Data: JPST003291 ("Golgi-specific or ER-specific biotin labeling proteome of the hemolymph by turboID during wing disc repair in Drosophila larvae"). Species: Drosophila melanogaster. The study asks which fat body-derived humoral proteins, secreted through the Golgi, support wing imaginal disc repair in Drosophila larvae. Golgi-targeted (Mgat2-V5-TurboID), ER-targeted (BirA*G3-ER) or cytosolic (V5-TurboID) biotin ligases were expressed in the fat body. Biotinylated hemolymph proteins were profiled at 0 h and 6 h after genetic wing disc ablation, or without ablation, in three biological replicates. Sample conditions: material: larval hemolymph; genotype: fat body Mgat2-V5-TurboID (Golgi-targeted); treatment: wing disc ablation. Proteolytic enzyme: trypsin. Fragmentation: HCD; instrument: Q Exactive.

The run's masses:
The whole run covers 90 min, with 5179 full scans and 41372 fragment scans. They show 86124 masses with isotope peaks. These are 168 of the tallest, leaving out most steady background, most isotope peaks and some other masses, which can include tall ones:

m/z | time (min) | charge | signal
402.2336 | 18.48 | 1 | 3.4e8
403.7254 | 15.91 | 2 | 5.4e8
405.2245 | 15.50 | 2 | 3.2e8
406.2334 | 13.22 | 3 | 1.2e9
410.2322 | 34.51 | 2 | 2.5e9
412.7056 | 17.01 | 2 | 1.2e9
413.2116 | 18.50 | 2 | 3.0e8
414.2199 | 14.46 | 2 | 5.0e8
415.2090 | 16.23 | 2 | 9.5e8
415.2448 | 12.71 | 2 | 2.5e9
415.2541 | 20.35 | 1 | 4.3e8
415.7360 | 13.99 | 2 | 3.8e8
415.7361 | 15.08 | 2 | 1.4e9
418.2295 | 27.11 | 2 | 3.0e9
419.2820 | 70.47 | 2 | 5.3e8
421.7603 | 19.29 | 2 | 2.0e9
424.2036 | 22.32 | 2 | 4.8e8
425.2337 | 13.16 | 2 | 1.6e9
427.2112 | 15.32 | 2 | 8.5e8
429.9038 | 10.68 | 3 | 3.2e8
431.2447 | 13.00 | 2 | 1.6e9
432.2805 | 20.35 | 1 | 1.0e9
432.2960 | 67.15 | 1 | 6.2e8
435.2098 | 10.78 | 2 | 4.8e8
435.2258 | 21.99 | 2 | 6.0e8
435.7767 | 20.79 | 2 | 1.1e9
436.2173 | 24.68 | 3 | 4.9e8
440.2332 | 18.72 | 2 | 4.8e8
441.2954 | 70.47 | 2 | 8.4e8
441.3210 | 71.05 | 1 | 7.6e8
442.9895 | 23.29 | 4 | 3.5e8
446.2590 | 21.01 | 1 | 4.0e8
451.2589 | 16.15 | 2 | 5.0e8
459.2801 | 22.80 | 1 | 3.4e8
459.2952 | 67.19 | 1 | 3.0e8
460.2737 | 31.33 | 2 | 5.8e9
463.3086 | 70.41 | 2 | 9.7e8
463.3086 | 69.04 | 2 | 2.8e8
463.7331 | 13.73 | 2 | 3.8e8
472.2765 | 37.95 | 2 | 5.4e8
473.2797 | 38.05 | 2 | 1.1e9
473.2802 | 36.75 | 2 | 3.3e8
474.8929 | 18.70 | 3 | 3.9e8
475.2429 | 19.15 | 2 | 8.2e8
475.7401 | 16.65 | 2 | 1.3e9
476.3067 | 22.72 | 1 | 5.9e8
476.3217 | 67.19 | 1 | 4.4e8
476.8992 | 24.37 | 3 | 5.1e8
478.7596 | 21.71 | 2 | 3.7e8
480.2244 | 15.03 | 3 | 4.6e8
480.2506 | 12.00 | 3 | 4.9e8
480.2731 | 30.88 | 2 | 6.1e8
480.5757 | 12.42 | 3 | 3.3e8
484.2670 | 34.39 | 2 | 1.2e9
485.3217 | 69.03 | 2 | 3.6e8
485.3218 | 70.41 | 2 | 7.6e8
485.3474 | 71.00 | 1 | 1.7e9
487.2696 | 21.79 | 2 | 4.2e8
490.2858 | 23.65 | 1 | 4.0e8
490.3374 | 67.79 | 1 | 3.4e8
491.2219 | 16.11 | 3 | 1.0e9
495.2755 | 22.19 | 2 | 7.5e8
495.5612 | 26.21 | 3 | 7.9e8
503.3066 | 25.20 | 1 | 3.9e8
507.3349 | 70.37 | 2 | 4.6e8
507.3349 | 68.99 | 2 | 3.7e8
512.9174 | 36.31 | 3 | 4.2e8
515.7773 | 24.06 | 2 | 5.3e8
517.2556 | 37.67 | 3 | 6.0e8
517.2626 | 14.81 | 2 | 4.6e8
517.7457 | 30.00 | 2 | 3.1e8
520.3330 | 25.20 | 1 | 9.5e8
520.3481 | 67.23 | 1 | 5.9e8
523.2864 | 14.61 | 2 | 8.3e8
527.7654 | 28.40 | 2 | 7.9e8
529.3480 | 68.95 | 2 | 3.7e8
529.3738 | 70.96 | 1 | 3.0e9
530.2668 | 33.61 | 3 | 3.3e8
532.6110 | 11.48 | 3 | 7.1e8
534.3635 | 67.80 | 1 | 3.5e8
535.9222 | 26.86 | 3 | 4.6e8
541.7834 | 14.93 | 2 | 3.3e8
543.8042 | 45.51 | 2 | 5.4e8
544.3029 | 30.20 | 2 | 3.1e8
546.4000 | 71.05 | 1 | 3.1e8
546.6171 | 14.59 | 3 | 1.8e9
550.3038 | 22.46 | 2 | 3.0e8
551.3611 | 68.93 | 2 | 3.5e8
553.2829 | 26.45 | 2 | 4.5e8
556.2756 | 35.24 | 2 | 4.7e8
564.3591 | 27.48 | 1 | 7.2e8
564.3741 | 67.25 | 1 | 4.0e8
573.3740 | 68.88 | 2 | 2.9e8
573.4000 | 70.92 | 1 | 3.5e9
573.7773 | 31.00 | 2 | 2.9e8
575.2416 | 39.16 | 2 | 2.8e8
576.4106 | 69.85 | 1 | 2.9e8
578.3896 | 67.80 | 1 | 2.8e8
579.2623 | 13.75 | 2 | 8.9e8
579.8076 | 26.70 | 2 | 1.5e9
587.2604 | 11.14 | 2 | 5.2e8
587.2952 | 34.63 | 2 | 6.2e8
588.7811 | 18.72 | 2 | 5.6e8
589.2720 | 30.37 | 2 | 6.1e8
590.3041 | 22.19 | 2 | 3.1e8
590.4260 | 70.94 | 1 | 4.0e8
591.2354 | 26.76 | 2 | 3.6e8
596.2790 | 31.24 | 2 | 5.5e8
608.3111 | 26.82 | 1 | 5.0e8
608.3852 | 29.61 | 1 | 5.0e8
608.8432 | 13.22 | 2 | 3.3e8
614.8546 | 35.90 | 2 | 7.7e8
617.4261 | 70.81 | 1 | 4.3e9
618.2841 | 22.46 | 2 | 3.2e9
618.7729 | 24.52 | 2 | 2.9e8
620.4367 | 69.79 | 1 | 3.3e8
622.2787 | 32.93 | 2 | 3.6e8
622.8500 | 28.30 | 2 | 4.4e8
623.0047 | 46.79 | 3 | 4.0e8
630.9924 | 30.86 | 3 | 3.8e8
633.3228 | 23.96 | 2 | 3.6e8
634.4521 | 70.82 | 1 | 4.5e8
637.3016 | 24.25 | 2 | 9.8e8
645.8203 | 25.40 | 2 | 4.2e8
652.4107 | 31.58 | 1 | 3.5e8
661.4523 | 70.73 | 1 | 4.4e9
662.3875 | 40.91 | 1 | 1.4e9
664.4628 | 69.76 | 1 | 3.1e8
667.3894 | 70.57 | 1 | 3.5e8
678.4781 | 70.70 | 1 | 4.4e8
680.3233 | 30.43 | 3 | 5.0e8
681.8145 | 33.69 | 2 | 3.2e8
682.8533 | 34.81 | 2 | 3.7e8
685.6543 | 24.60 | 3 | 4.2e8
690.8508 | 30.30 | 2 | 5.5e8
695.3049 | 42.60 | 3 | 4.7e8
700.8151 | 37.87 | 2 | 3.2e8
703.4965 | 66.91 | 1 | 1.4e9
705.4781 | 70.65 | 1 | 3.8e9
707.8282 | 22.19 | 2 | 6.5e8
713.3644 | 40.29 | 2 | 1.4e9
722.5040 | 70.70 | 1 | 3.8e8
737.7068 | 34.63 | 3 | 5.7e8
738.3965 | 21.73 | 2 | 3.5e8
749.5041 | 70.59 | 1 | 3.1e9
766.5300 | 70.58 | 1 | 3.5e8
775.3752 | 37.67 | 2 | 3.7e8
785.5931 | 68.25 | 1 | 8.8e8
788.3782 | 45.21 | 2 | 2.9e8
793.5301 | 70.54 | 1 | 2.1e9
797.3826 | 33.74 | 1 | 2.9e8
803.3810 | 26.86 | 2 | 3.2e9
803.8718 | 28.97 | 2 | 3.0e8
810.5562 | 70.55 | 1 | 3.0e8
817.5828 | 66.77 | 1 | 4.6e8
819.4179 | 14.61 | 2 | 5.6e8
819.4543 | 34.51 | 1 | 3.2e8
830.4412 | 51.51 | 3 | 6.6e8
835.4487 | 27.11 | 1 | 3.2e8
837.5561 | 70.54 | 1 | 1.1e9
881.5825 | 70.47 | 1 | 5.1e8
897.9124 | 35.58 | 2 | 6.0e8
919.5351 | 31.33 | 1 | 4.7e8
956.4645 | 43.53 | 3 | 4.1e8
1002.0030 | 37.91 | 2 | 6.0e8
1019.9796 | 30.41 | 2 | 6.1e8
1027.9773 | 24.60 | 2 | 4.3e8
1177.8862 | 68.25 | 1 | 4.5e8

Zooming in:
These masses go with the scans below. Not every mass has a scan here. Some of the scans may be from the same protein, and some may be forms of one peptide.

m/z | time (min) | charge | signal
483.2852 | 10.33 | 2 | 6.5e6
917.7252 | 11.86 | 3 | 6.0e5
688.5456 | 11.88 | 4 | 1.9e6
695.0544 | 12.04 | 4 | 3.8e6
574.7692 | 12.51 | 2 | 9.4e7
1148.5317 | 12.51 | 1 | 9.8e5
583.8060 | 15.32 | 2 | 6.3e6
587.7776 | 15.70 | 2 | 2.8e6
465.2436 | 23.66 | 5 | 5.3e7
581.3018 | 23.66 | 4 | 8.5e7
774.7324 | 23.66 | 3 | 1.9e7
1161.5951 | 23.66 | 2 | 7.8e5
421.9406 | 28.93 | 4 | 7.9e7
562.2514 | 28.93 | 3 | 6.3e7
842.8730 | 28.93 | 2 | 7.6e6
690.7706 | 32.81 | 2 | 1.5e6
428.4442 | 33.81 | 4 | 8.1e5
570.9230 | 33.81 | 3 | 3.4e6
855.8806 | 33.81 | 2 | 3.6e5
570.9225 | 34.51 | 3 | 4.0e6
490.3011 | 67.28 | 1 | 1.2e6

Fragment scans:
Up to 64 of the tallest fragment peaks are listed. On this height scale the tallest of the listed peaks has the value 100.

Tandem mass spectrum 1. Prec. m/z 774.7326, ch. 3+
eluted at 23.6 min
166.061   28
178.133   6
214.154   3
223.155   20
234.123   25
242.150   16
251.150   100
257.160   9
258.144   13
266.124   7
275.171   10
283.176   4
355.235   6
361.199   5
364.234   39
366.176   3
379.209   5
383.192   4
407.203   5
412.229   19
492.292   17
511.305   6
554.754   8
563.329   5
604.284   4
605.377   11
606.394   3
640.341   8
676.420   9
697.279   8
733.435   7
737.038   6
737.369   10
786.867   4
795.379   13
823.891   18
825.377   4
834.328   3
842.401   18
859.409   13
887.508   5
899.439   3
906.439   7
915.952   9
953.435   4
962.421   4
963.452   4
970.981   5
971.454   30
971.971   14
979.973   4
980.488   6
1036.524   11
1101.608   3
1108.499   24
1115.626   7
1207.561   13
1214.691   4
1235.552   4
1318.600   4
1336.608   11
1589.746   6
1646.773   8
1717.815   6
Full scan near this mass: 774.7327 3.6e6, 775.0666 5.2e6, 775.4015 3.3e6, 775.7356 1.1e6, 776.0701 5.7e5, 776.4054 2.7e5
Candidate: IHIQLAGPGVEVHESDEVHQK, 0.99
Source protein: General odorant-binding protein 99b (Obp99b, Q9VAI6)
Fragment ions:
y2	275.171
y3	412.229
y5	640.341
y7	842.401
y9	1108.499
y9^2	554.754
y10	1207.561
y10^2	604.284
y11	1336.608
y14	1589.746
y14^2	795.379
y15	1646.773
y15^2	823.891
y16	1717.815
y16^2	859.409
y17^2	915.952
y18^2	979.973
y19^2	1036.524
y20^3	737.038
b2	251.150
b3	364.234
b4	492.292
b5	605.377
b7	733.435
b9	887.508
b11	1115.626
b12	1214.691
y2-H2O	257.160
y2-NH3	258.144
y7-NH3	825.377
y8-H2O	953.435
y11-H2O	1318.600
y14-NH3^2	786.867
y18-H2O^2	970.981
a2	223.155
IQ-CO internal	214.154
IQ internal	242.150
HQ internal	266.124
IQL internal	355.235
EVH internal	366.176
HIQ internal	379.209
PGVE internal	383.192
y20^3 13C	737.369

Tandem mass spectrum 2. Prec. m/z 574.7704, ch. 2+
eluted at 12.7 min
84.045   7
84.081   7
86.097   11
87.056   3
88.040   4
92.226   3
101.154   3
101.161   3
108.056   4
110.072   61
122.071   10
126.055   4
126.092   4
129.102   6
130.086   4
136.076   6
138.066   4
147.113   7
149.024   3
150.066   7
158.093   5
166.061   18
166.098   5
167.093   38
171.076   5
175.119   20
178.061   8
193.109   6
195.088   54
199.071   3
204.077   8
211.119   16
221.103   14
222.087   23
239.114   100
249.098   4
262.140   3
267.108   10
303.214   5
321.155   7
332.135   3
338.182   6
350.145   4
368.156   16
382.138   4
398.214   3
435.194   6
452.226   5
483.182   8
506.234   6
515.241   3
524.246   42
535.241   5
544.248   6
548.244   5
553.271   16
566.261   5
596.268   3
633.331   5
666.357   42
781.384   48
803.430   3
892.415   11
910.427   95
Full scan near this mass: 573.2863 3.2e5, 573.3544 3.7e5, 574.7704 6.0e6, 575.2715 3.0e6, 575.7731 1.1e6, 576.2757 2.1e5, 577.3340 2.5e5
Candidate: THEDLTNYR, 0.99
Source protein: General odorant-binding protein 99b (Obp99b, Q9VAI6)
Fragment ions:
y1	175.119
y2	338.182
y3	452.226
y4	553.271
y5	666.357
y6	781.384
y7	910.427
y8^2	524.246
b2	239.114
b3	368.156
b4	483.182
b5	596.268
y1-NH3	158.093
y2-NH3	321.155
y3-NH3	435.194
y7-H2O	892.415
y8-H2O^2	515.241
b2-H2O	221.103
b3-H2O	350.145
a2	211.119
prec-NH3^2	566.261
HE-H2O internal	249.098
HE internal	267.108
HED internal	382.138
imm. E-H2O	84.045
imm. L/I	86.097
imm. N	87.056
imm. D	88.040
imm. H	110.072
imm. Y	136.076

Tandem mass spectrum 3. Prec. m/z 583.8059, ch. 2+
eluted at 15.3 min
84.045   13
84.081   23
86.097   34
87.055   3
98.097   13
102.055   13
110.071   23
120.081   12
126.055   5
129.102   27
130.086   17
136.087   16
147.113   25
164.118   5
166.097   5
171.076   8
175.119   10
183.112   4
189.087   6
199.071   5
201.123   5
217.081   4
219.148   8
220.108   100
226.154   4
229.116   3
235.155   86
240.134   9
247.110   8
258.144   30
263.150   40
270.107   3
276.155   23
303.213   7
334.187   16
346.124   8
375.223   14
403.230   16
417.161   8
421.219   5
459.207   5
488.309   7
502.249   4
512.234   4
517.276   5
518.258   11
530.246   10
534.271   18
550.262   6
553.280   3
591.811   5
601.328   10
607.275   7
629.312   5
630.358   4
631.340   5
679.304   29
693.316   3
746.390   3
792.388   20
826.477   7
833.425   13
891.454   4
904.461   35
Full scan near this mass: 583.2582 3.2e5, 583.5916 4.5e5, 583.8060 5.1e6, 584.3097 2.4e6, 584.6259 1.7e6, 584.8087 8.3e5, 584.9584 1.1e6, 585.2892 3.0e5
Candidate: [Delta:H(2)C(2)]-VHASEELVEK, 0.70
Source protein: General odorant-binding protein 99b (Obp99b, Q9VAI6), if the peptide is right
Fragment ions:
y1	147.113
y2	276.155
y3	375.223
y4	488.309
y6	746.390
y7	833.425
y8	904.461
b2	263.150
b3	334.187
b4	421.219
b5	550.262
b6	679.304
b7	792.388
b8	891.454
y1-H2O	129.102
y1-NH3	130.086
y2-H2O	258.144
a1	98.097
a2	235.155
SE-CO internal	189.087
SE-H2O internal	199.071
VE-CO internal	201.123
SE internal	217.081
VE internal	229.116
SEE internal	346.124
ASEE internal	417.161
SEEL internal	459.207
imm. E-H2O	84.045
imm. K-NH3	84.081
imm. L/I	86.097
imm. E	102.055
imm. H	110.071

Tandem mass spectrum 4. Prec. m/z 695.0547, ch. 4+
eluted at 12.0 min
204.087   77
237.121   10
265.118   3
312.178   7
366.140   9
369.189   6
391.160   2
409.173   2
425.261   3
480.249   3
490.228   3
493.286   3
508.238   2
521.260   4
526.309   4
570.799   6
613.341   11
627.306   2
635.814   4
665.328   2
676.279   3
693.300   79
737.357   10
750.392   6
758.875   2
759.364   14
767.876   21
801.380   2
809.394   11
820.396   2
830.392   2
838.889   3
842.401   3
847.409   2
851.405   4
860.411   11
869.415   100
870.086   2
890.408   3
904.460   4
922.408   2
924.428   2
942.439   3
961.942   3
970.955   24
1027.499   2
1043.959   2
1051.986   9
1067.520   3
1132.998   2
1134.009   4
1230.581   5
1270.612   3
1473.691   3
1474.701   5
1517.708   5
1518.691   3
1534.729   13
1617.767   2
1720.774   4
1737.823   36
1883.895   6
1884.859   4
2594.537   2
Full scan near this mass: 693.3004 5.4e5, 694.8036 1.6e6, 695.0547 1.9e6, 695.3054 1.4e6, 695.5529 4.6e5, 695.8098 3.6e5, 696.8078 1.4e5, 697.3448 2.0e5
Candidate: TYSGVYN[Glycan:HexNAc3Hex3Fuc1]HSTIHR picked at isotope +1, 0.90
Source protein: MIP30027p (CG42846-RA, F2FBB8)
Fragment ions:
y2	312.178
y3	425.261
y4	526.309
y5	613.341
y6	750.392
y8	1027.499
y11	1270.612
y11^2	635.814
b2	265.118
b4	409.173
b5	508.238
b8	922.408
y7-NH3	847.409
y11-NH3^2	627.306
b4-H2O	391.160
b5-H2O	490.228
a2	237.121
ox HexNAc	204.087
ox HexHexNAc	366.140
Y0^2	767.876
Y1^2	869.415
Y1+Fuc^2	942.439
Y2^2	970.955
Y3^2	1051.986
Y4^2	1132.998
Y0	1534.729
Y1	1737.823
Y1+Fuc	1883.895

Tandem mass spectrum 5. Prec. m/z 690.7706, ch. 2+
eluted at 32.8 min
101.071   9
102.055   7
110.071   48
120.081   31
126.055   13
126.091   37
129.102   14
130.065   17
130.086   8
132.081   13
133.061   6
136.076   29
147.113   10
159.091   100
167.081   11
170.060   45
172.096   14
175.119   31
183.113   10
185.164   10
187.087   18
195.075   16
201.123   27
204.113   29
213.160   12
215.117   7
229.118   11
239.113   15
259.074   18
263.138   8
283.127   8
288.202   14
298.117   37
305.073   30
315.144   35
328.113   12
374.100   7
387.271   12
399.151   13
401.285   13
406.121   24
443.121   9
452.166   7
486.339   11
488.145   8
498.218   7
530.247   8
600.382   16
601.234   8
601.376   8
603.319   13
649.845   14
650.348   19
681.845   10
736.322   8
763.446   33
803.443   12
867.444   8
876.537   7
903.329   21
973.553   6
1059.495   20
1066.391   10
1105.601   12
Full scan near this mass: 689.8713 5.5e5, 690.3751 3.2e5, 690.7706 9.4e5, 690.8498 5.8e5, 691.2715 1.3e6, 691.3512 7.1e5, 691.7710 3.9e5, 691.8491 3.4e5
Candidate: WQYPDDAVTHC[+45.9877], 0.60
Source protein: General odorant-binding protein 99b (Obp99b, Q9VAI6), if the peptide is right
Fragment ions:
y2	305.073
y3	406.121
y8	903.329
y8^2	452.166
y9	1066.391
b2	315.144
b2-NH3	298.117
PDD internal	328.113
PDDA internal	399.151
PDDAV internal	498.218
imm. Q	101.071
imm. H	110.071
imm. Y	136.076
imm. W	159.091

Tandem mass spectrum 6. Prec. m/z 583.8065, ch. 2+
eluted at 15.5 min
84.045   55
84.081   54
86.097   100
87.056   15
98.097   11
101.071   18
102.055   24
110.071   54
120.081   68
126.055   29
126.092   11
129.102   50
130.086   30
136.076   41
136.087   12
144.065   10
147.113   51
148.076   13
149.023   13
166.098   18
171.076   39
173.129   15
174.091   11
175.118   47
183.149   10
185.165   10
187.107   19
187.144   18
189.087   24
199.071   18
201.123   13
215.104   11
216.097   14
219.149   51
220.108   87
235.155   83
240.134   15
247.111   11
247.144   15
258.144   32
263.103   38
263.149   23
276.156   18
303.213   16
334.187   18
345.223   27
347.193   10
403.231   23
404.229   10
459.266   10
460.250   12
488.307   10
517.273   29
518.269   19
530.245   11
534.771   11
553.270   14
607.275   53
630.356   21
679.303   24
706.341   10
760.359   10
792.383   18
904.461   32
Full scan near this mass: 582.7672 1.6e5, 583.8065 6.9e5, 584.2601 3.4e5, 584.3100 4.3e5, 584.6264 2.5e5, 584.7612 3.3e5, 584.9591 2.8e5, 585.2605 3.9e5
Candidate: [Delta:H(2)C(2)]-VHASEELVEK, 0.85
Source protein: General odorant-binding protein 99b (Obp99b, Q9VAI6)
Fragment ions:
y1	147.113
y2	276.156
y4	488.307
y8	904.461
b1	126.092
b2	263.149
b3	334.187
b6	679.303
b7	792.383
y1-H2O	129.102
y1-NH3	130.086
y2-H2O	258.144
a1	98.097
a2	235.155
imm. E-H2O	84.045
imm. K-NH3	84.081
imm. L/I	86.097
imm. E	102.055
imm. H	110.071

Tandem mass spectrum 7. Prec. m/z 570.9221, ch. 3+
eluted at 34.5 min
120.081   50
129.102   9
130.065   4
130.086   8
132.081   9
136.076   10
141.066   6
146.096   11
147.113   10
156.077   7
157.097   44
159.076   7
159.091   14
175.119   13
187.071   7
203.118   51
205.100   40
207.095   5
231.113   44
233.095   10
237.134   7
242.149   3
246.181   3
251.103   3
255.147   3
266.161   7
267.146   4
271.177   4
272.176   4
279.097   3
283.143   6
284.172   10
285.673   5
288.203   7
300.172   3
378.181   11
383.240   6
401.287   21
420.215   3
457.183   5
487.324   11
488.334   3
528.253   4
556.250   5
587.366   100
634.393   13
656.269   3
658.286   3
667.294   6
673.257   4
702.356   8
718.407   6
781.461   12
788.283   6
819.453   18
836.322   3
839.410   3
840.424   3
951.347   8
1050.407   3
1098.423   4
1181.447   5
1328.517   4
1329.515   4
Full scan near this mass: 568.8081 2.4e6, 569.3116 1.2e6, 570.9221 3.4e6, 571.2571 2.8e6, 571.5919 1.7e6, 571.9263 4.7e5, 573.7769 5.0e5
Candidate: [Delta:H(2)C(2)]-FGFYDTDHGFDVHK, 0.80
Source protein: a variant or close relative of General odorant-binding protein 99b (Obp99b, Q9VAI6), if the peptide is right
Fragment ions:
y1	147.113
y2	284.172
y3	383.240
y6	702.356
y7	839.410
y7^2	420.215
y9^2	528.253
y11^2	667.294
b2	231.113
b3	378.181
b5	656.269
b11	1328.517
y1-H2O	129.102
y1-NH3	130.086
y2-H2O	266.161
y2-NH3	267.146
y11-H2O^2	658.286
a1	146.096
a2	203.118
DHGF internal	457.183
imm. F	120.081
imm. Y	136.076
b11 13C	1329.515

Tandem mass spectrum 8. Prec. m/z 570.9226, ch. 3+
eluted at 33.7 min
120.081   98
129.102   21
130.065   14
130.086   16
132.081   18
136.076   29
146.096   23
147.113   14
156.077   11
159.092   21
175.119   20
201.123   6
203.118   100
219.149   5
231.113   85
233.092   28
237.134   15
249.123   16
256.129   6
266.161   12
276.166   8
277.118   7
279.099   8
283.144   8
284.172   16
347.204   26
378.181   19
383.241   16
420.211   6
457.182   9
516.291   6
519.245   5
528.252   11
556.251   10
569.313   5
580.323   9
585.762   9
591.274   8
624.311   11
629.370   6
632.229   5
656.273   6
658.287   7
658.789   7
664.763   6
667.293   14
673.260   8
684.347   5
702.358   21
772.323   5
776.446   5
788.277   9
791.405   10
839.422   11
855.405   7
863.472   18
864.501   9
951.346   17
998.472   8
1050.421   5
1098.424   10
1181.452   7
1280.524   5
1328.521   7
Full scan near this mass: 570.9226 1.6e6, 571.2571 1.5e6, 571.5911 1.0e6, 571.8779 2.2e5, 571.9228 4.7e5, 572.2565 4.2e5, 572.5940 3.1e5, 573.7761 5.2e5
Candidate: [Delta:H(2)C(2)]-FGFYDTDHGFDVHK, 0.85
Source protein: a variant or close relative of General odorant-binding protein 99b (Obp99b, Q9VAI6)
Fragment ions:
y1	147.113
y2	284.172
y3	383.241
y6	702.358
y7	839.422
y7^2	420.211
y9^2	528.252
y10^2	585.762
y11^2	667.293
b2	231.113
b3	378.181
b5	656.273
b11	1328.521
b11^2	664.763
y1-H2O	129.102
y1-NH3	130.086
y2-H2O	266.161
y6-H2O	684.347
y9-H2O^2	519.245
y11-H2O^2	658.287
a1	146.096
a2	203.118
VH internal	237.134
YD internal	279.099
DHGF internal	457.182
imm. F	120.081
imm. Y	136.076
y11-H2O^2 13C	658.789

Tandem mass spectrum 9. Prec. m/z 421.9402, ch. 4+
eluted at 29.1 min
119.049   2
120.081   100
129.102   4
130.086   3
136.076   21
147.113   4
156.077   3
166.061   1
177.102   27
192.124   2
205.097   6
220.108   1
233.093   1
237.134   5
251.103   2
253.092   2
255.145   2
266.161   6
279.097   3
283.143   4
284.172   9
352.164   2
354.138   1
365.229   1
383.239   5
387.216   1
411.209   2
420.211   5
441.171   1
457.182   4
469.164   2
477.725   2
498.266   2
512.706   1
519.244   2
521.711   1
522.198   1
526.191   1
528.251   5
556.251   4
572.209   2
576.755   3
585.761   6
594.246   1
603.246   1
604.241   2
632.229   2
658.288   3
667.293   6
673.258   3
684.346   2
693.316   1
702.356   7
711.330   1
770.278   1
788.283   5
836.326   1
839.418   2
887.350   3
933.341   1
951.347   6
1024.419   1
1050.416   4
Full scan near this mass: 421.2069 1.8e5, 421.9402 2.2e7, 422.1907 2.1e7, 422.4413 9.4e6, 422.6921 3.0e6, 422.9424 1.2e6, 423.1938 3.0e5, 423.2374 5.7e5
Against scan 8, this peptide measures about 26.01 Da lighter. Recurring here: scan 8's y2, y3, y6, y7, y7^2, y9^2, y10^2 and y11^2. Moved by the same mass: that scan's b2 to 205.097, b3 to 352.164.
Candidate: FGFYDTDHGFDVHK, 0.99
Source protein: a variant or close relative of General odorant-binding protein 99b (Obp99b, Q9VAI6)
Fragment ions:
y1	147.113
y2	284.172
y3	383.239
y3^2	192.124
y4	498.266
y6	702.356
y7	839.418
y7^2	420.211
y8^2	477.725
y9^2	528.251
y10^2	585.761
y11^2	667.293
b2	205.097
b3	352.164
b10^2	594.246
y1-H2O	129.102
y1-NH3	130.086
y2-H2O	266.161
y3-H2O	365.229
y6-H2O	684.346
y7-H2O^2	411.209
y9-H2O^2	519.244
y10-H2O^2	576.755
y11-H2O^2	658.288
a2	177.102
VH internal	237.134
YD-CO internal	251.103
DH internal	253.092
YD internal	279.097
TDH internal	354.138
DHGF internal	457.182
DTDH internal	469.164
imm. F	120.081
imm. Y	136.076

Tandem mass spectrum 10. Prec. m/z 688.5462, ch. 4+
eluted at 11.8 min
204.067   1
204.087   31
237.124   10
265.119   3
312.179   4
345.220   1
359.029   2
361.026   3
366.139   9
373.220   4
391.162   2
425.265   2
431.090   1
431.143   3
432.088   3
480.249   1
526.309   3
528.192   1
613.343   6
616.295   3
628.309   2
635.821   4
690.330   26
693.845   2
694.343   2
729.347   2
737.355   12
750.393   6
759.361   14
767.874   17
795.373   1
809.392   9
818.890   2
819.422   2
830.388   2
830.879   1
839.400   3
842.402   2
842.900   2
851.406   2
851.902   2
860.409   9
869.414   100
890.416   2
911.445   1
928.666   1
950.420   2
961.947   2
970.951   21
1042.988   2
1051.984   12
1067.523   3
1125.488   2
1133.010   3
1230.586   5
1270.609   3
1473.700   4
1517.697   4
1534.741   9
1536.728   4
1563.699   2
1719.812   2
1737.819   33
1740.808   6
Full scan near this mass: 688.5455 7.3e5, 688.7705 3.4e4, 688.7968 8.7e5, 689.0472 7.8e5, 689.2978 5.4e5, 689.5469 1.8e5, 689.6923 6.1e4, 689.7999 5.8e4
Candidate: TYSGVYN[Glycan:HexNAc2Hex5]HSTIHR, 0.90
Source protein: MIP30027p (CG42846-RA, F2FBB8)
Fragment ions:
y2	312.179
y3	425.265
y4	526.309
y5	613.343
y6	750.393
y11^2	635.821
b2	265.119
b4-H2O	391.162
a2	237.124
ox HexNAc	204.087
ox HexHexNAc	366.139
ox Hex2HexNAc	528.192
Y0^2	767.874
Y1^2	869.414
Y2^2	970.951
Y3^2	1051.984
Y4^2	1133.010
Y0	1534.741
Y1	1737.819

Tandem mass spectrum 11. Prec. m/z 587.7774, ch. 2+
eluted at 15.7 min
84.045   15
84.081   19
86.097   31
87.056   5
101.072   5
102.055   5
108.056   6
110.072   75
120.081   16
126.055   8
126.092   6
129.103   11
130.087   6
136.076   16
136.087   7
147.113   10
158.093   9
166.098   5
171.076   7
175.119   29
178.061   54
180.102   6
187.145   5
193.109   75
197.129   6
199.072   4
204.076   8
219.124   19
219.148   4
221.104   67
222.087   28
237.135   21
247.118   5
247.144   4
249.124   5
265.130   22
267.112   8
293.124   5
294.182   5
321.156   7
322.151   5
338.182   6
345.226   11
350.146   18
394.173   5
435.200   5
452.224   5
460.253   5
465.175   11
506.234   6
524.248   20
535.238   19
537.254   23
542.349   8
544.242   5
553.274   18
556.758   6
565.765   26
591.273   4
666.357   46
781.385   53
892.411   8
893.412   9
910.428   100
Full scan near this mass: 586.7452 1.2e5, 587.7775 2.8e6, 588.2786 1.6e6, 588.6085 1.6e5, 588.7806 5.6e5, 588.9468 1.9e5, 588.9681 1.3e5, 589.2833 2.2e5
Relative to scan 2, this peptide measures about 26.01 Da heavier. Shared peaks include scan 2's y1, y2, y3, y4, y5, y6, y7 and y8^2. Shifted by that mass: that scan's b2 to 265.130, b3 to 394.173.
Candidate: [Delta:H(2)C(2)]-THEDLTNYR, 0.85
Source protein: General odorant-binding protein 99b (Obp99b, Q9VAI6)
Fragment ions:
y1	175.119
y2	338.182
y3	452.224
y4	553.274
y5	666.357
y6	781.385
y7	910.428
y8^2	524.248
b2	265.130
b3	394.173
y1-NH3	158.093
y2-NH3	321.156
y3-NH3	435.200
y7-H2O	892.411
b2-H2O	247.118
a2	237.135
imm. E-H2O	84.045
imm. L/I	86.097
imm. N	87.056
imm. E	102.055
imm. H	110.072
imm. Y	136.076
y7-H2O 13C	893.412

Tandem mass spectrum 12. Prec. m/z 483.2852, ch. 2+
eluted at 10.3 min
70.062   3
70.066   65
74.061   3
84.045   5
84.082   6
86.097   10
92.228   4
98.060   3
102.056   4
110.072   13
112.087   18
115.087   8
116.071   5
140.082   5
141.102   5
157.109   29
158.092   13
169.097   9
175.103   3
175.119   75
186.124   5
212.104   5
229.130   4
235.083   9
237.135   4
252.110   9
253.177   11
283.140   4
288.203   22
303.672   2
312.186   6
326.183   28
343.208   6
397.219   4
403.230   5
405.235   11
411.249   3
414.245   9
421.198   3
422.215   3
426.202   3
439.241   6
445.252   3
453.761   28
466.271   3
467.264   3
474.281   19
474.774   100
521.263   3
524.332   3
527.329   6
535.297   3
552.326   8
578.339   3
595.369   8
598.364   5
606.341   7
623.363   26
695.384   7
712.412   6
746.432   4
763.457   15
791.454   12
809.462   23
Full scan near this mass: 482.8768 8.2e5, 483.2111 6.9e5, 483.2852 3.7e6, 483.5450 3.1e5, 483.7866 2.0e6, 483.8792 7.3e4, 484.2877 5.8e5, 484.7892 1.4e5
Candidate: RPNAIAPAR, 0.99
Source protein: MIP30027p (CG42846-RA, F2FBB8)
Fragment ions:
y1	175.119
y3	343.208
y4	414.245
y5	527.329
y6	598.364
y7	712.412
y8	809.462
y8^2	405.235
b4	439.241
b5	552.326
b6	623.363
b6^2	312.186
b8	791.454
y1-H2O	157.109
y1-NH3	158.092
y2-NH3	229.130
y3-NH3	326.183
y4-NH3	397.219
y7-NH3	695.384
b2-NH3	237.135
b4-NH3	422.215
b5-NH3	535.297
b6-NH3	606.341
b6-NH3^2	303.672
a4	411.249
a5	524.332
a6	595.369
a8	763.457
prec-H2O^2	474.281
prec-NH3^2	474.774
AP-CO internal	141.102
AP internal	169.097
PN internal	212.104
PNA internal	283.140
PNAIA internal	467.264
imm. P	70.066
imm. L/I	86.097
imm. R-NH3	112.087

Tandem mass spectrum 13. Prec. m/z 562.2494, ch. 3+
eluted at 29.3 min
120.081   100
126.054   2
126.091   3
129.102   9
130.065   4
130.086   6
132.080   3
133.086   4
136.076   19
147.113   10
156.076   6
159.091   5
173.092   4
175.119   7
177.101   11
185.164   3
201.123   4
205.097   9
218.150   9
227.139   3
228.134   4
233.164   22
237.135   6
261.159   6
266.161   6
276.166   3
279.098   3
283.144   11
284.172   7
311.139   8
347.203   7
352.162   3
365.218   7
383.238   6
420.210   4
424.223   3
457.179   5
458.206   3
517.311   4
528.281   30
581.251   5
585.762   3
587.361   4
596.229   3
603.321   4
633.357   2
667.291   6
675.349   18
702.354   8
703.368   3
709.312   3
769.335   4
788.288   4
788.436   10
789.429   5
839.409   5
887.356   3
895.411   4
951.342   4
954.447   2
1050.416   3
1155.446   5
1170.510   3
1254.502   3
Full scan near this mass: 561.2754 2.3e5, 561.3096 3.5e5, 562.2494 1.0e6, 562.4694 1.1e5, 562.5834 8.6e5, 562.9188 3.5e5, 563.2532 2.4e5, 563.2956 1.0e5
Same neutral mass as scan 9, at another charge and at about the same time. Recurring here: that scan's y1, y2, y3, y6, y7, y7^2, y10^2 and y11^2.
Candidate: FGFYDTDHGFDVHK, 0.99
Source protein: a variant or close relative of General odorant-binding protein 99b (Obp99b, Q9VAI6)
Fragment ions:
y1	147.113
y2	284.172
y3	383.238
y6	702.354
y7	839.409
y7^2	420.210
y8	954.447
y10	1170.510
y10^2	585.762
y11^2	667.291
y13^2	769.335
b2	205.097
b3	352.162
y1-H2O	129.102
y1-NH3	130.086
y2-H2O	266.161
a2	177.101
VH internal	237.135
YD internal	279.098
FY-CO internal	283.144
FY internal	311.139
DHGF internal	457.179
imm. F	120.081
imm. Y	136.076

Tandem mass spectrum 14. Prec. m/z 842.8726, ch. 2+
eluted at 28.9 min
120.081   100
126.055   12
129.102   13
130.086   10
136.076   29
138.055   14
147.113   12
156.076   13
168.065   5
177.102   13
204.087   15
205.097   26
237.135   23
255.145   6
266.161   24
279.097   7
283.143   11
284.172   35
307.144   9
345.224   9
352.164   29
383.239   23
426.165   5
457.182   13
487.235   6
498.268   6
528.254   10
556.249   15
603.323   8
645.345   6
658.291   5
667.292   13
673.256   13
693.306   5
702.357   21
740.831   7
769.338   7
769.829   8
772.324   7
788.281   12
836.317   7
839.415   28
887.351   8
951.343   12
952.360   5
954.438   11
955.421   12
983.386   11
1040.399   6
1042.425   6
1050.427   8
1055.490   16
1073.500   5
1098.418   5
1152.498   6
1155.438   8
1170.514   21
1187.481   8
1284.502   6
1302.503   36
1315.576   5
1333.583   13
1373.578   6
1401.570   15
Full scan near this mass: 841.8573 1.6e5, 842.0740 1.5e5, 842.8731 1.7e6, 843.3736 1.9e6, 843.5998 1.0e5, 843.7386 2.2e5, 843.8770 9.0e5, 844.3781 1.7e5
Same neutral mass as scan 9, at another charge and at about the same time. Recurring here: scan 9's y1, y2, y3, y4, y6, y7, y9^2 and y11^2.
Candidate: FGFYDTDHGFDVHK, 0.99
Source protein: a variant or close relative of General odorant-binding protein 99b (Obp99b, Q9VAI6)
Fragment ions:
y1	147.113
y2	284.172
y3	383.239
y4	498.268
y5	645.345
y6	702.357
y7	839.415
y8	954.438
y9	1055.490
y9^2	528.254
y10	1170.514
y11	1333.583
y11^2	667.292
y12^2	740.831
y13^2	769.338
b2	205.097
b3	352.164
b8	983.386
b9	1040.399
b10	1187.481
b11	1302.503
b12	1401.570
b13^2	769.829
y1-H2O	129.102
y1-NH3	130.086
y2-H2O	266.161
y10-H2O	1152.498
y11-H2O	1315.576
y11-H2O^2	658.291
b11-H2O	1284.502
a2	177.102
a12	1373.578
VH internal	237.135
YD internal	279.097
FYD internal	426.165
DHGF internal	457.182
imm. F	120.081
imm. Y	136.076

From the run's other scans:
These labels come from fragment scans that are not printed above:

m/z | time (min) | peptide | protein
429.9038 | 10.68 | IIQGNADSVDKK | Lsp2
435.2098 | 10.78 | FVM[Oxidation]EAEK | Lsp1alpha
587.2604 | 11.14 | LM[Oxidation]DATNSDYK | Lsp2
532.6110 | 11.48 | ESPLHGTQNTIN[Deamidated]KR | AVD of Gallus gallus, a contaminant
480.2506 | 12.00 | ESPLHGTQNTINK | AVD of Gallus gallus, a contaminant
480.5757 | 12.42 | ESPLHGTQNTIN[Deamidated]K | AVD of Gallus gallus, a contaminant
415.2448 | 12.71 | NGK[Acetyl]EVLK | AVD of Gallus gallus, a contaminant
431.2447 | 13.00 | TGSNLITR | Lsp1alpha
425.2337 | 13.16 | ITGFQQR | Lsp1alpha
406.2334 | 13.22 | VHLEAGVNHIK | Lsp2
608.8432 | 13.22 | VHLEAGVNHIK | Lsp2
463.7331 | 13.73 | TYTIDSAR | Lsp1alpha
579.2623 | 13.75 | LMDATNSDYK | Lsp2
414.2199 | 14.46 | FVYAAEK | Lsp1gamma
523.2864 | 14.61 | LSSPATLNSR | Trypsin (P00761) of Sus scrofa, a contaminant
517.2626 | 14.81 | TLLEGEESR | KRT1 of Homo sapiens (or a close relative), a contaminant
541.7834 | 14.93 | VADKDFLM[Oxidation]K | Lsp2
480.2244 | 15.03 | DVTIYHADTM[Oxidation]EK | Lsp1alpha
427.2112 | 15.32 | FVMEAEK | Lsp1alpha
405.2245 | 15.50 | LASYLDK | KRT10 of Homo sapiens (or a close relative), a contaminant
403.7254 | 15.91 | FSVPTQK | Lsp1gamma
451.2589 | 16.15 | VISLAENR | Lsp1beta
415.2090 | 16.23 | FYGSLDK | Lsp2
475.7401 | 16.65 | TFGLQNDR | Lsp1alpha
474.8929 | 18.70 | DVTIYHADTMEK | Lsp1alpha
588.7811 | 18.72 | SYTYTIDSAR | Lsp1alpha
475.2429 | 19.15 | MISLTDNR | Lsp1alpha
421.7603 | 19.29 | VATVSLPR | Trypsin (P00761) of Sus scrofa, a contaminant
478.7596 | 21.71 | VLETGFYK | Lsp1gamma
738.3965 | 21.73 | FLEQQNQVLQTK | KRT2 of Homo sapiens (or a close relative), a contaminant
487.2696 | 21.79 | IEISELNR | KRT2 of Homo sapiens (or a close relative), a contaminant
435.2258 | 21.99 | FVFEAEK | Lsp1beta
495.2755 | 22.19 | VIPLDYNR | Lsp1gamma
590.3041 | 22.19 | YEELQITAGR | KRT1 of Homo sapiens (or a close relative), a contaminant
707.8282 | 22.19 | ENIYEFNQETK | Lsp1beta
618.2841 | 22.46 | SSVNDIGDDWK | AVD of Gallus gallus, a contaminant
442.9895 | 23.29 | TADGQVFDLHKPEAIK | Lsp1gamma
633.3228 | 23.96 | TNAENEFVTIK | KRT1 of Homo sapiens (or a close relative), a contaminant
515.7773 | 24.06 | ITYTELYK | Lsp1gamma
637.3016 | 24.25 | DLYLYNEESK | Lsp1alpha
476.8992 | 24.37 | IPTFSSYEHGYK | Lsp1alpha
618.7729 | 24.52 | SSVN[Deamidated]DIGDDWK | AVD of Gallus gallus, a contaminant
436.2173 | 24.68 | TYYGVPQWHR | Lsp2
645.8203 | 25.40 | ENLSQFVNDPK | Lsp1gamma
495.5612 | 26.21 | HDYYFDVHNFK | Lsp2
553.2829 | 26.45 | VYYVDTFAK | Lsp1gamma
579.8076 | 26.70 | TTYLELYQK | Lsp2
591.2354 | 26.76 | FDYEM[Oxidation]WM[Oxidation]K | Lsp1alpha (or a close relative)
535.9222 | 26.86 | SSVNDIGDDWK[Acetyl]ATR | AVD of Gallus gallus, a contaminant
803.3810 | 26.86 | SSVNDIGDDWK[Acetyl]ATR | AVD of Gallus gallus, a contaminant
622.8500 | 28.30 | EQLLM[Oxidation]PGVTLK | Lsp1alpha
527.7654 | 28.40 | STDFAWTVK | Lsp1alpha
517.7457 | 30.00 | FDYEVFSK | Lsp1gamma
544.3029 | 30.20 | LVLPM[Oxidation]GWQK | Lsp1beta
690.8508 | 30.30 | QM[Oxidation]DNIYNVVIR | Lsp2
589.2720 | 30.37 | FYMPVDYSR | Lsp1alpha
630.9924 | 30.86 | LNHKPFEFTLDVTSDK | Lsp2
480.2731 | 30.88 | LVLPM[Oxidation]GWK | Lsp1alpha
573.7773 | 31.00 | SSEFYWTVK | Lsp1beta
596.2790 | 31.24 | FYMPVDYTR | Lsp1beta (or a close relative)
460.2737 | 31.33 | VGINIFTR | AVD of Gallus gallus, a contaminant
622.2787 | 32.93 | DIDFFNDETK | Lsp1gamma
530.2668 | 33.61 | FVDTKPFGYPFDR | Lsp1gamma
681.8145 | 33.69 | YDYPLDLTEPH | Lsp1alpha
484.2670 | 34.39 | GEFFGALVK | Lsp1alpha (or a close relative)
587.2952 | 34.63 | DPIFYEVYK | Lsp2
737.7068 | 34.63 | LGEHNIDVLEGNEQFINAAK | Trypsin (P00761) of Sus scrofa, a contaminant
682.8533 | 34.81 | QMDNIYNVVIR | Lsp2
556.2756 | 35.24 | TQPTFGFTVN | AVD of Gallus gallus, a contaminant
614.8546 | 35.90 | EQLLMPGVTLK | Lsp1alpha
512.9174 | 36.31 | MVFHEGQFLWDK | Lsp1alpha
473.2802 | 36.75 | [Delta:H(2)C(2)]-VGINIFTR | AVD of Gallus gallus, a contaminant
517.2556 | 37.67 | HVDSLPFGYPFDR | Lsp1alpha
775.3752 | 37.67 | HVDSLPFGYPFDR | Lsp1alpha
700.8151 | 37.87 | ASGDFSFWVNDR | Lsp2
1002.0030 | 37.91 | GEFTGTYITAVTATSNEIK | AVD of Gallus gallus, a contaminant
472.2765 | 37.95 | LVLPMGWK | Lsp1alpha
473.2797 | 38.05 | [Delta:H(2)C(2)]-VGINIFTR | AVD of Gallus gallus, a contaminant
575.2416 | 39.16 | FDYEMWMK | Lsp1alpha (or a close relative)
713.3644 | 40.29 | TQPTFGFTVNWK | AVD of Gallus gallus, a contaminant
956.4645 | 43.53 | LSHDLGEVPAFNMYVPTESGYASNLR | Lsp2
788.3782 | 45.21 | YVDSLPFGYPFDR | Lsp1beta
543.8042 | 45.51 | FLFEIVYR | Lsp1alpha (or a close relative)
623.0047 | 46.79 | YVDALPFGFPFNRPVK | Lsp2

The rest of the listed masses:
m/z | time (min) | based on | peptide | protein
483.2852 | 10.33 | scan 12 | RPNAIAPAR | MIP30027p (F2FBB8)
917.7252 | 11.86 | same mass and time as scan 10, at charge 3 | TYSGVYN[Glycan:HexNAc2Hex5]HSTIHR | MIP30027p (F2FBB8)
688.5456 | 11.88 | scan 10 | TYSGVYN[Glycan:HexNAc2Hex5]HSTIHR | MIP30027p (F2FBB8)
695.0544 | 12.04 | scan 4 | TYSGVYN[Glycan:HexNAc3Hex3Fuc1]HSTIHR picked at isotope +1 | MIP30027p (F2FBB8)
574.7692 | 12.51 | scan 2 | THEDLTNYR | Obp99b
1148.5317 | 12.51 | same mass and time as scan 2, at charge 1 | THEDLTNYR | Obp99b
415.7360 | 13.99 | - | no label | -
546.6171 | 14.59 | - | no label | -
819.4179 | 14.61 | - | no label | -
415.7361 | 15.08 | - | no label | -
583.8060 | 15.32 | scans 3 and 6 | [Delta:H(2)C(2)]-VHASEELVEK | Obp99b
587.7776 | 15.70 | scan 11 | [Delta:H(2)C(2)]-THEDLTNYR | Obp99b
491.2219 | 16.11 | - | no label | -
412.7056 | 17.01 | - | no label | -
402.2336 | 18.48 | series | probably an ethoxylated polymer, in a series 44.026 Da apart in neutral mass | -
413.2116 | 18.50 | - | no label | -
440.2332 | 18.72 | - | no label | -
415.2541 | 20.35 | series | probably an ethoxylated polymer, in a series 44.026 Da apart in neutral mass | -
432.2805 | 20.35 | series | probably an ethoxylated polymer, in a series 44.026 Da apart in neutral mass | -
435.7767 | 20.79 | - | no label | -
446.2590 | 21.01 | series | probably an ethoxylated polymer, in a series 44.026 Da apart in neutral mass | -
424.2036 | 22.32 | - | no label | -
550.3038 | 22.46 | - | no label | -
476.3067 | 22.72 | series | probably an ethoxylated polymer, in a series 44.026 Da apart in neutral mass | -
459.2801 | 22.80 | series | probably an ethoxylated polymer, in a series 44.026 Da apart in neutral mass | -
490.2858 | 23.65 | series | probably an ethoxylated polymer, in a series 44.026 Da apart in neutral mass | -
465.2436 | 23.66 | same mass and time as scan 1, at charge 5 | IHIQLAGPGVEVHESDEVHQK | Obp99b
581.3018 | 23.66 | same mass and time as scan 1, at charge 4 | IHIQLAGPGVEVHESDEVHQK | Obp99b
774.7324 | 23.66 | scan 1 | IHIQLAGPGVEVHESDEVHQK | Obp99b
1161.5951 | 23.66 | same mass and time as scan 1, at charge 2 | IHIQLAGPGVEVHESDEVHQK | Obp99b
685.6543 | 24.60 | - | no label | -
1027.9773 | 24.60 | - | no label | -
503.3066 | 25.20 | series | probably an ethoxylated polymer, in a series 44.026 Da apart in neutral mass | -
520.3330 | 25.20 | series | probably an ethoxylated polymer, in a series 44.026 Da apart in neutral mass | -
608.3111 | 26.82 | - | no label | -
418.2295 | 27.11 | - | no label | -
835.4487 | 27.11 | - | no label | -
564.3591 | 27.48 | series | probably an ethoxylated polymer, in a series 44.026 Da apart in neutral mass | -
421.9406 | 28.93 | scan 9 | FGFYDTDHGFDVHK | a variant or close relative of Obp99b
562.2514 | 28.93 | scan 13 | FGFYDTDHGFDVHK | a variant or close relative of Obp99b
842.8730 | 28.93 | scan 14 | FGFYDTDHGFDVHK | a variant or close relative of Obp99b
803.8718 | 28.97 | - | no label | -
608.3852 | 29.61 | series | probably an ethoxylated polymer, in a series 44.026 Da apart in neutral mass | -
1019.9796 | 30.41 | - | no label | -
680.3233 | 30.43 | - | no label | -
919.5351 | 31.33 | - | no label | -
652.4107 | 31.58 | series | probably an ethoxylated polymer, in a series 44.026 Da apart in neutral mass | -
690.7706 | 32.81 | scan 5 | WQYPDDAVTHC[+45.9877] (uncertain) | Obp99b, if the peptide is right
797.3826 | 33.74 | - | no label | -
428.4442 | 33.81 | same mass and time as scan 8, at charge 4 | [Delta:H(2)C(2)]-FGFYDTDHGFDVHK | a variant or close relative of Obp99b
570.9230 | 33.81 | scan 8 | [Delta:H(2)C(2)]-FGFYDTDHGFDVHK | a variant or close relative of Obp99b
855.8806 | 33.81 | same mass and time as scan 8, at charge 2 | [Delta:H(2)C(2)]-FGFYDTDHGFDVHK | a variant or close relative of Obp99b
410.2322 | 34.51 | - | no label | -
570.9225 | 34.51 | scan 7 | [Delta:H(2)C(2)]-FGFYDTDHGFDVHK (uncertain) | a variant or close relative of Obp99b, if the peptide is right
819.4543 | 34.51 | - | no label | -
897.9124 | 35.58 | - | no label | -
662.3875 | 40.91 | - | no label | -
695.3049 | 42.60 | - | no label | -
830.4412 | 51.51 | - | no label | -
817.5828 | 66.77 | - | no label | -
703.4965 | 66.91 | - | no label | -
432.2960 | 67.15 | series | probably an ethoxylated polymer, in a series 44.026 Da apart in neutral mass | -
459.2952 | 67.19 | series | probably an ethoxylated polymer, in a series 44.026 Da apart in neutral mass | -
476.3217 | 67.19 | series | probably an ethoxylated polymer, in a series 44.026 Da apart in neutral mass | -
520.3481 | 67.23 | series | probably an ethoxylated polymer, in a series 44.026 Da apart in neutral mass | -
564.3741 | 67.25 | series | probably an ethoxylated polymer, in a series 44.026 Da apart in neutral mass | -
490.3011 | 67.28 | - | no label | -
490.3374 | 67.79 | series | probably an ethoxylated polymer, in a series 44.026 Da apart in neutral mass | -
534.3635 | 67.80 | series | probably an ethoxylated polymer, in a series 44.026 Da apart in neutral mass | -
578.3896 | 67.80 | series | probably an ethoxylated polymer, in a series 44.026 Da apart in neutral mass | -
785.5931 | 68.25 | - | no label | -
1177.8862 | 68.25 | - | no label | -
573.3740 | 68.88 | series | probably an ethoxylated polymer, in a series 44.026 Da apart in neutral mass | -
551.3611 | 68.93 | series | probably an ethoxylated polymer, in a series 44.026 Da apart in neutral mass | -
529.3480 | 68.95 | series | probably an ethoxylated polymer, in a series 44.026 Da apart in neutral mass | -
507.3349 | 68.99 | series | probably an ethoxylated polymer, in a series 44.026 Da apart in neutral mass | -
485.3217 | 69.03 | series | probably an ethoxylated polymer, in a series 44.026 Da apart in neutral mass | -
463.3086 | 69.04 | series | probably an ethoxylated polymer, in a series 44.026 Da apart in neutral mass | -
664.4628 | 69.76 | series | probably an ethoxylated polymer, in a series 44.026 Da apart in neutral mass | -
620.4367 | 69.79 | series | probably an ethoxylated polymer, in a series 44.026 Da apart in neutral mass | -
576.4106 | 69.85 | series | probably an ethoxylated polymer, in a series 44.026 Da apart in neutral mass | -
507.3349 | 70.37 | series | probably an ethoxylated polymer, in a series 44.026 Da apart in neutral mass | -
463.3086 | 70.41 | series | probably an ethoxylated polymer, in a series 44.026 Da apart in neutral mass | -
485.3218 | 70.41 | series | probably an ethoxylated polymer, in a series 44.026 Da apart in neutral mass | -
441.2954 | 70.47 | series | probably an ethoxylated polymer, in a series 44.026 Da apart in neutral mass | -
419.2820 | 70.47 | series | probably an ethoxylated polymer, in a series 44.026 Da apart in neutral mass | -
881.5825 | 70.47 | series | probably an ethoxylated polymer, in a series 44.026 Da apart in neutral mass | -
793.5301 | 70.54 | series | probably an ethoxylated polymer, in a series 44.026 Da apart in neutral mass | -
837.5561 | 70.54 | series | probably an ethoxylated polymer, in a series 44.026 Da apart in neutral mass | -
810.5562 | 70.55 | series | probably an ethoxylated polymer, in a series 44.026 Da apart in neutral mass | -
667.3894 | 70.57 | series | probably an ethoxylated polymer, in a series 44.026 Da apart in neutral mass | -
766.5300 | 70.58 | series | probably an ethoxylated polymer, in a series 44.026 Da apart in neutral mass | -
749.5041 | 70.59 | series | probably an ethoxylated polymer, in a series 44.026 Da apart in neutral mass | -
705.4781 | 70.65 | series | probably an ethoxylated polymer, in a series 44.026 Da apart in neutral mass | -
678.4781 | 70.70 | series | probably an ethoxylated polymer, in a series 44.026 Da apart in neutral mass | -
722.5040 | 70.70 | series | probably an ethoxylated polymer, in a series 44.026 Da apart in neutral mass | -
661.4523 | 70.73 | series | probably an ethoxylated polymer, in a series 44.026 Da apart in neutral mass | -
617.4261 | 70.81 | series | probably an ethoxylated polymer, in a series 44.026 Da apart in neutral mass | -
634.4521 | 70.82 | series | probably an ethoxylated polymer, in a series 44.026 Da apart in neutral mass | -
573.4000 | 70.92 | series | probably an ethoxylated polymer, in a series 44.026 Da apart in neutral mass | -
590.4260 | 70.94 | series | probably an ethoxylated polymer, in a series 44.026 Da apart in neutral mass | -
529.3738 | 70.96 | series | probably an ethoxylated polymer, in a series 44.026 Da apart in neutral mass | -
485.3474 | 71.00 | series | probably an ethoxylated polymer, in a series 44.026 Da apart in neutral mass | -
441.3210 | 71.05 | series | probably an ethoxylated polymer, in a series 44.026 Da apart in neutral mass | -
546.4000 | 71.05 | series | probably an ethoxylated polymer, in a series 44.026 Da apart in neutral mass | -

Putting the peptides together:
- Scans 1, 2, 6, 8, 9, 11, 13 and 14: 4 peptides of General odorant-binding protein 99b (Obp99b, Q9VAI6) or of its close relatives. Scans 3, 5 and 7 may belong here too.
- Scans 4, 10 and 12: 2 peptides of MIP30027p (CG42846-RA, F2FBB8). These scans cover residues 37-58 of its 172 residues.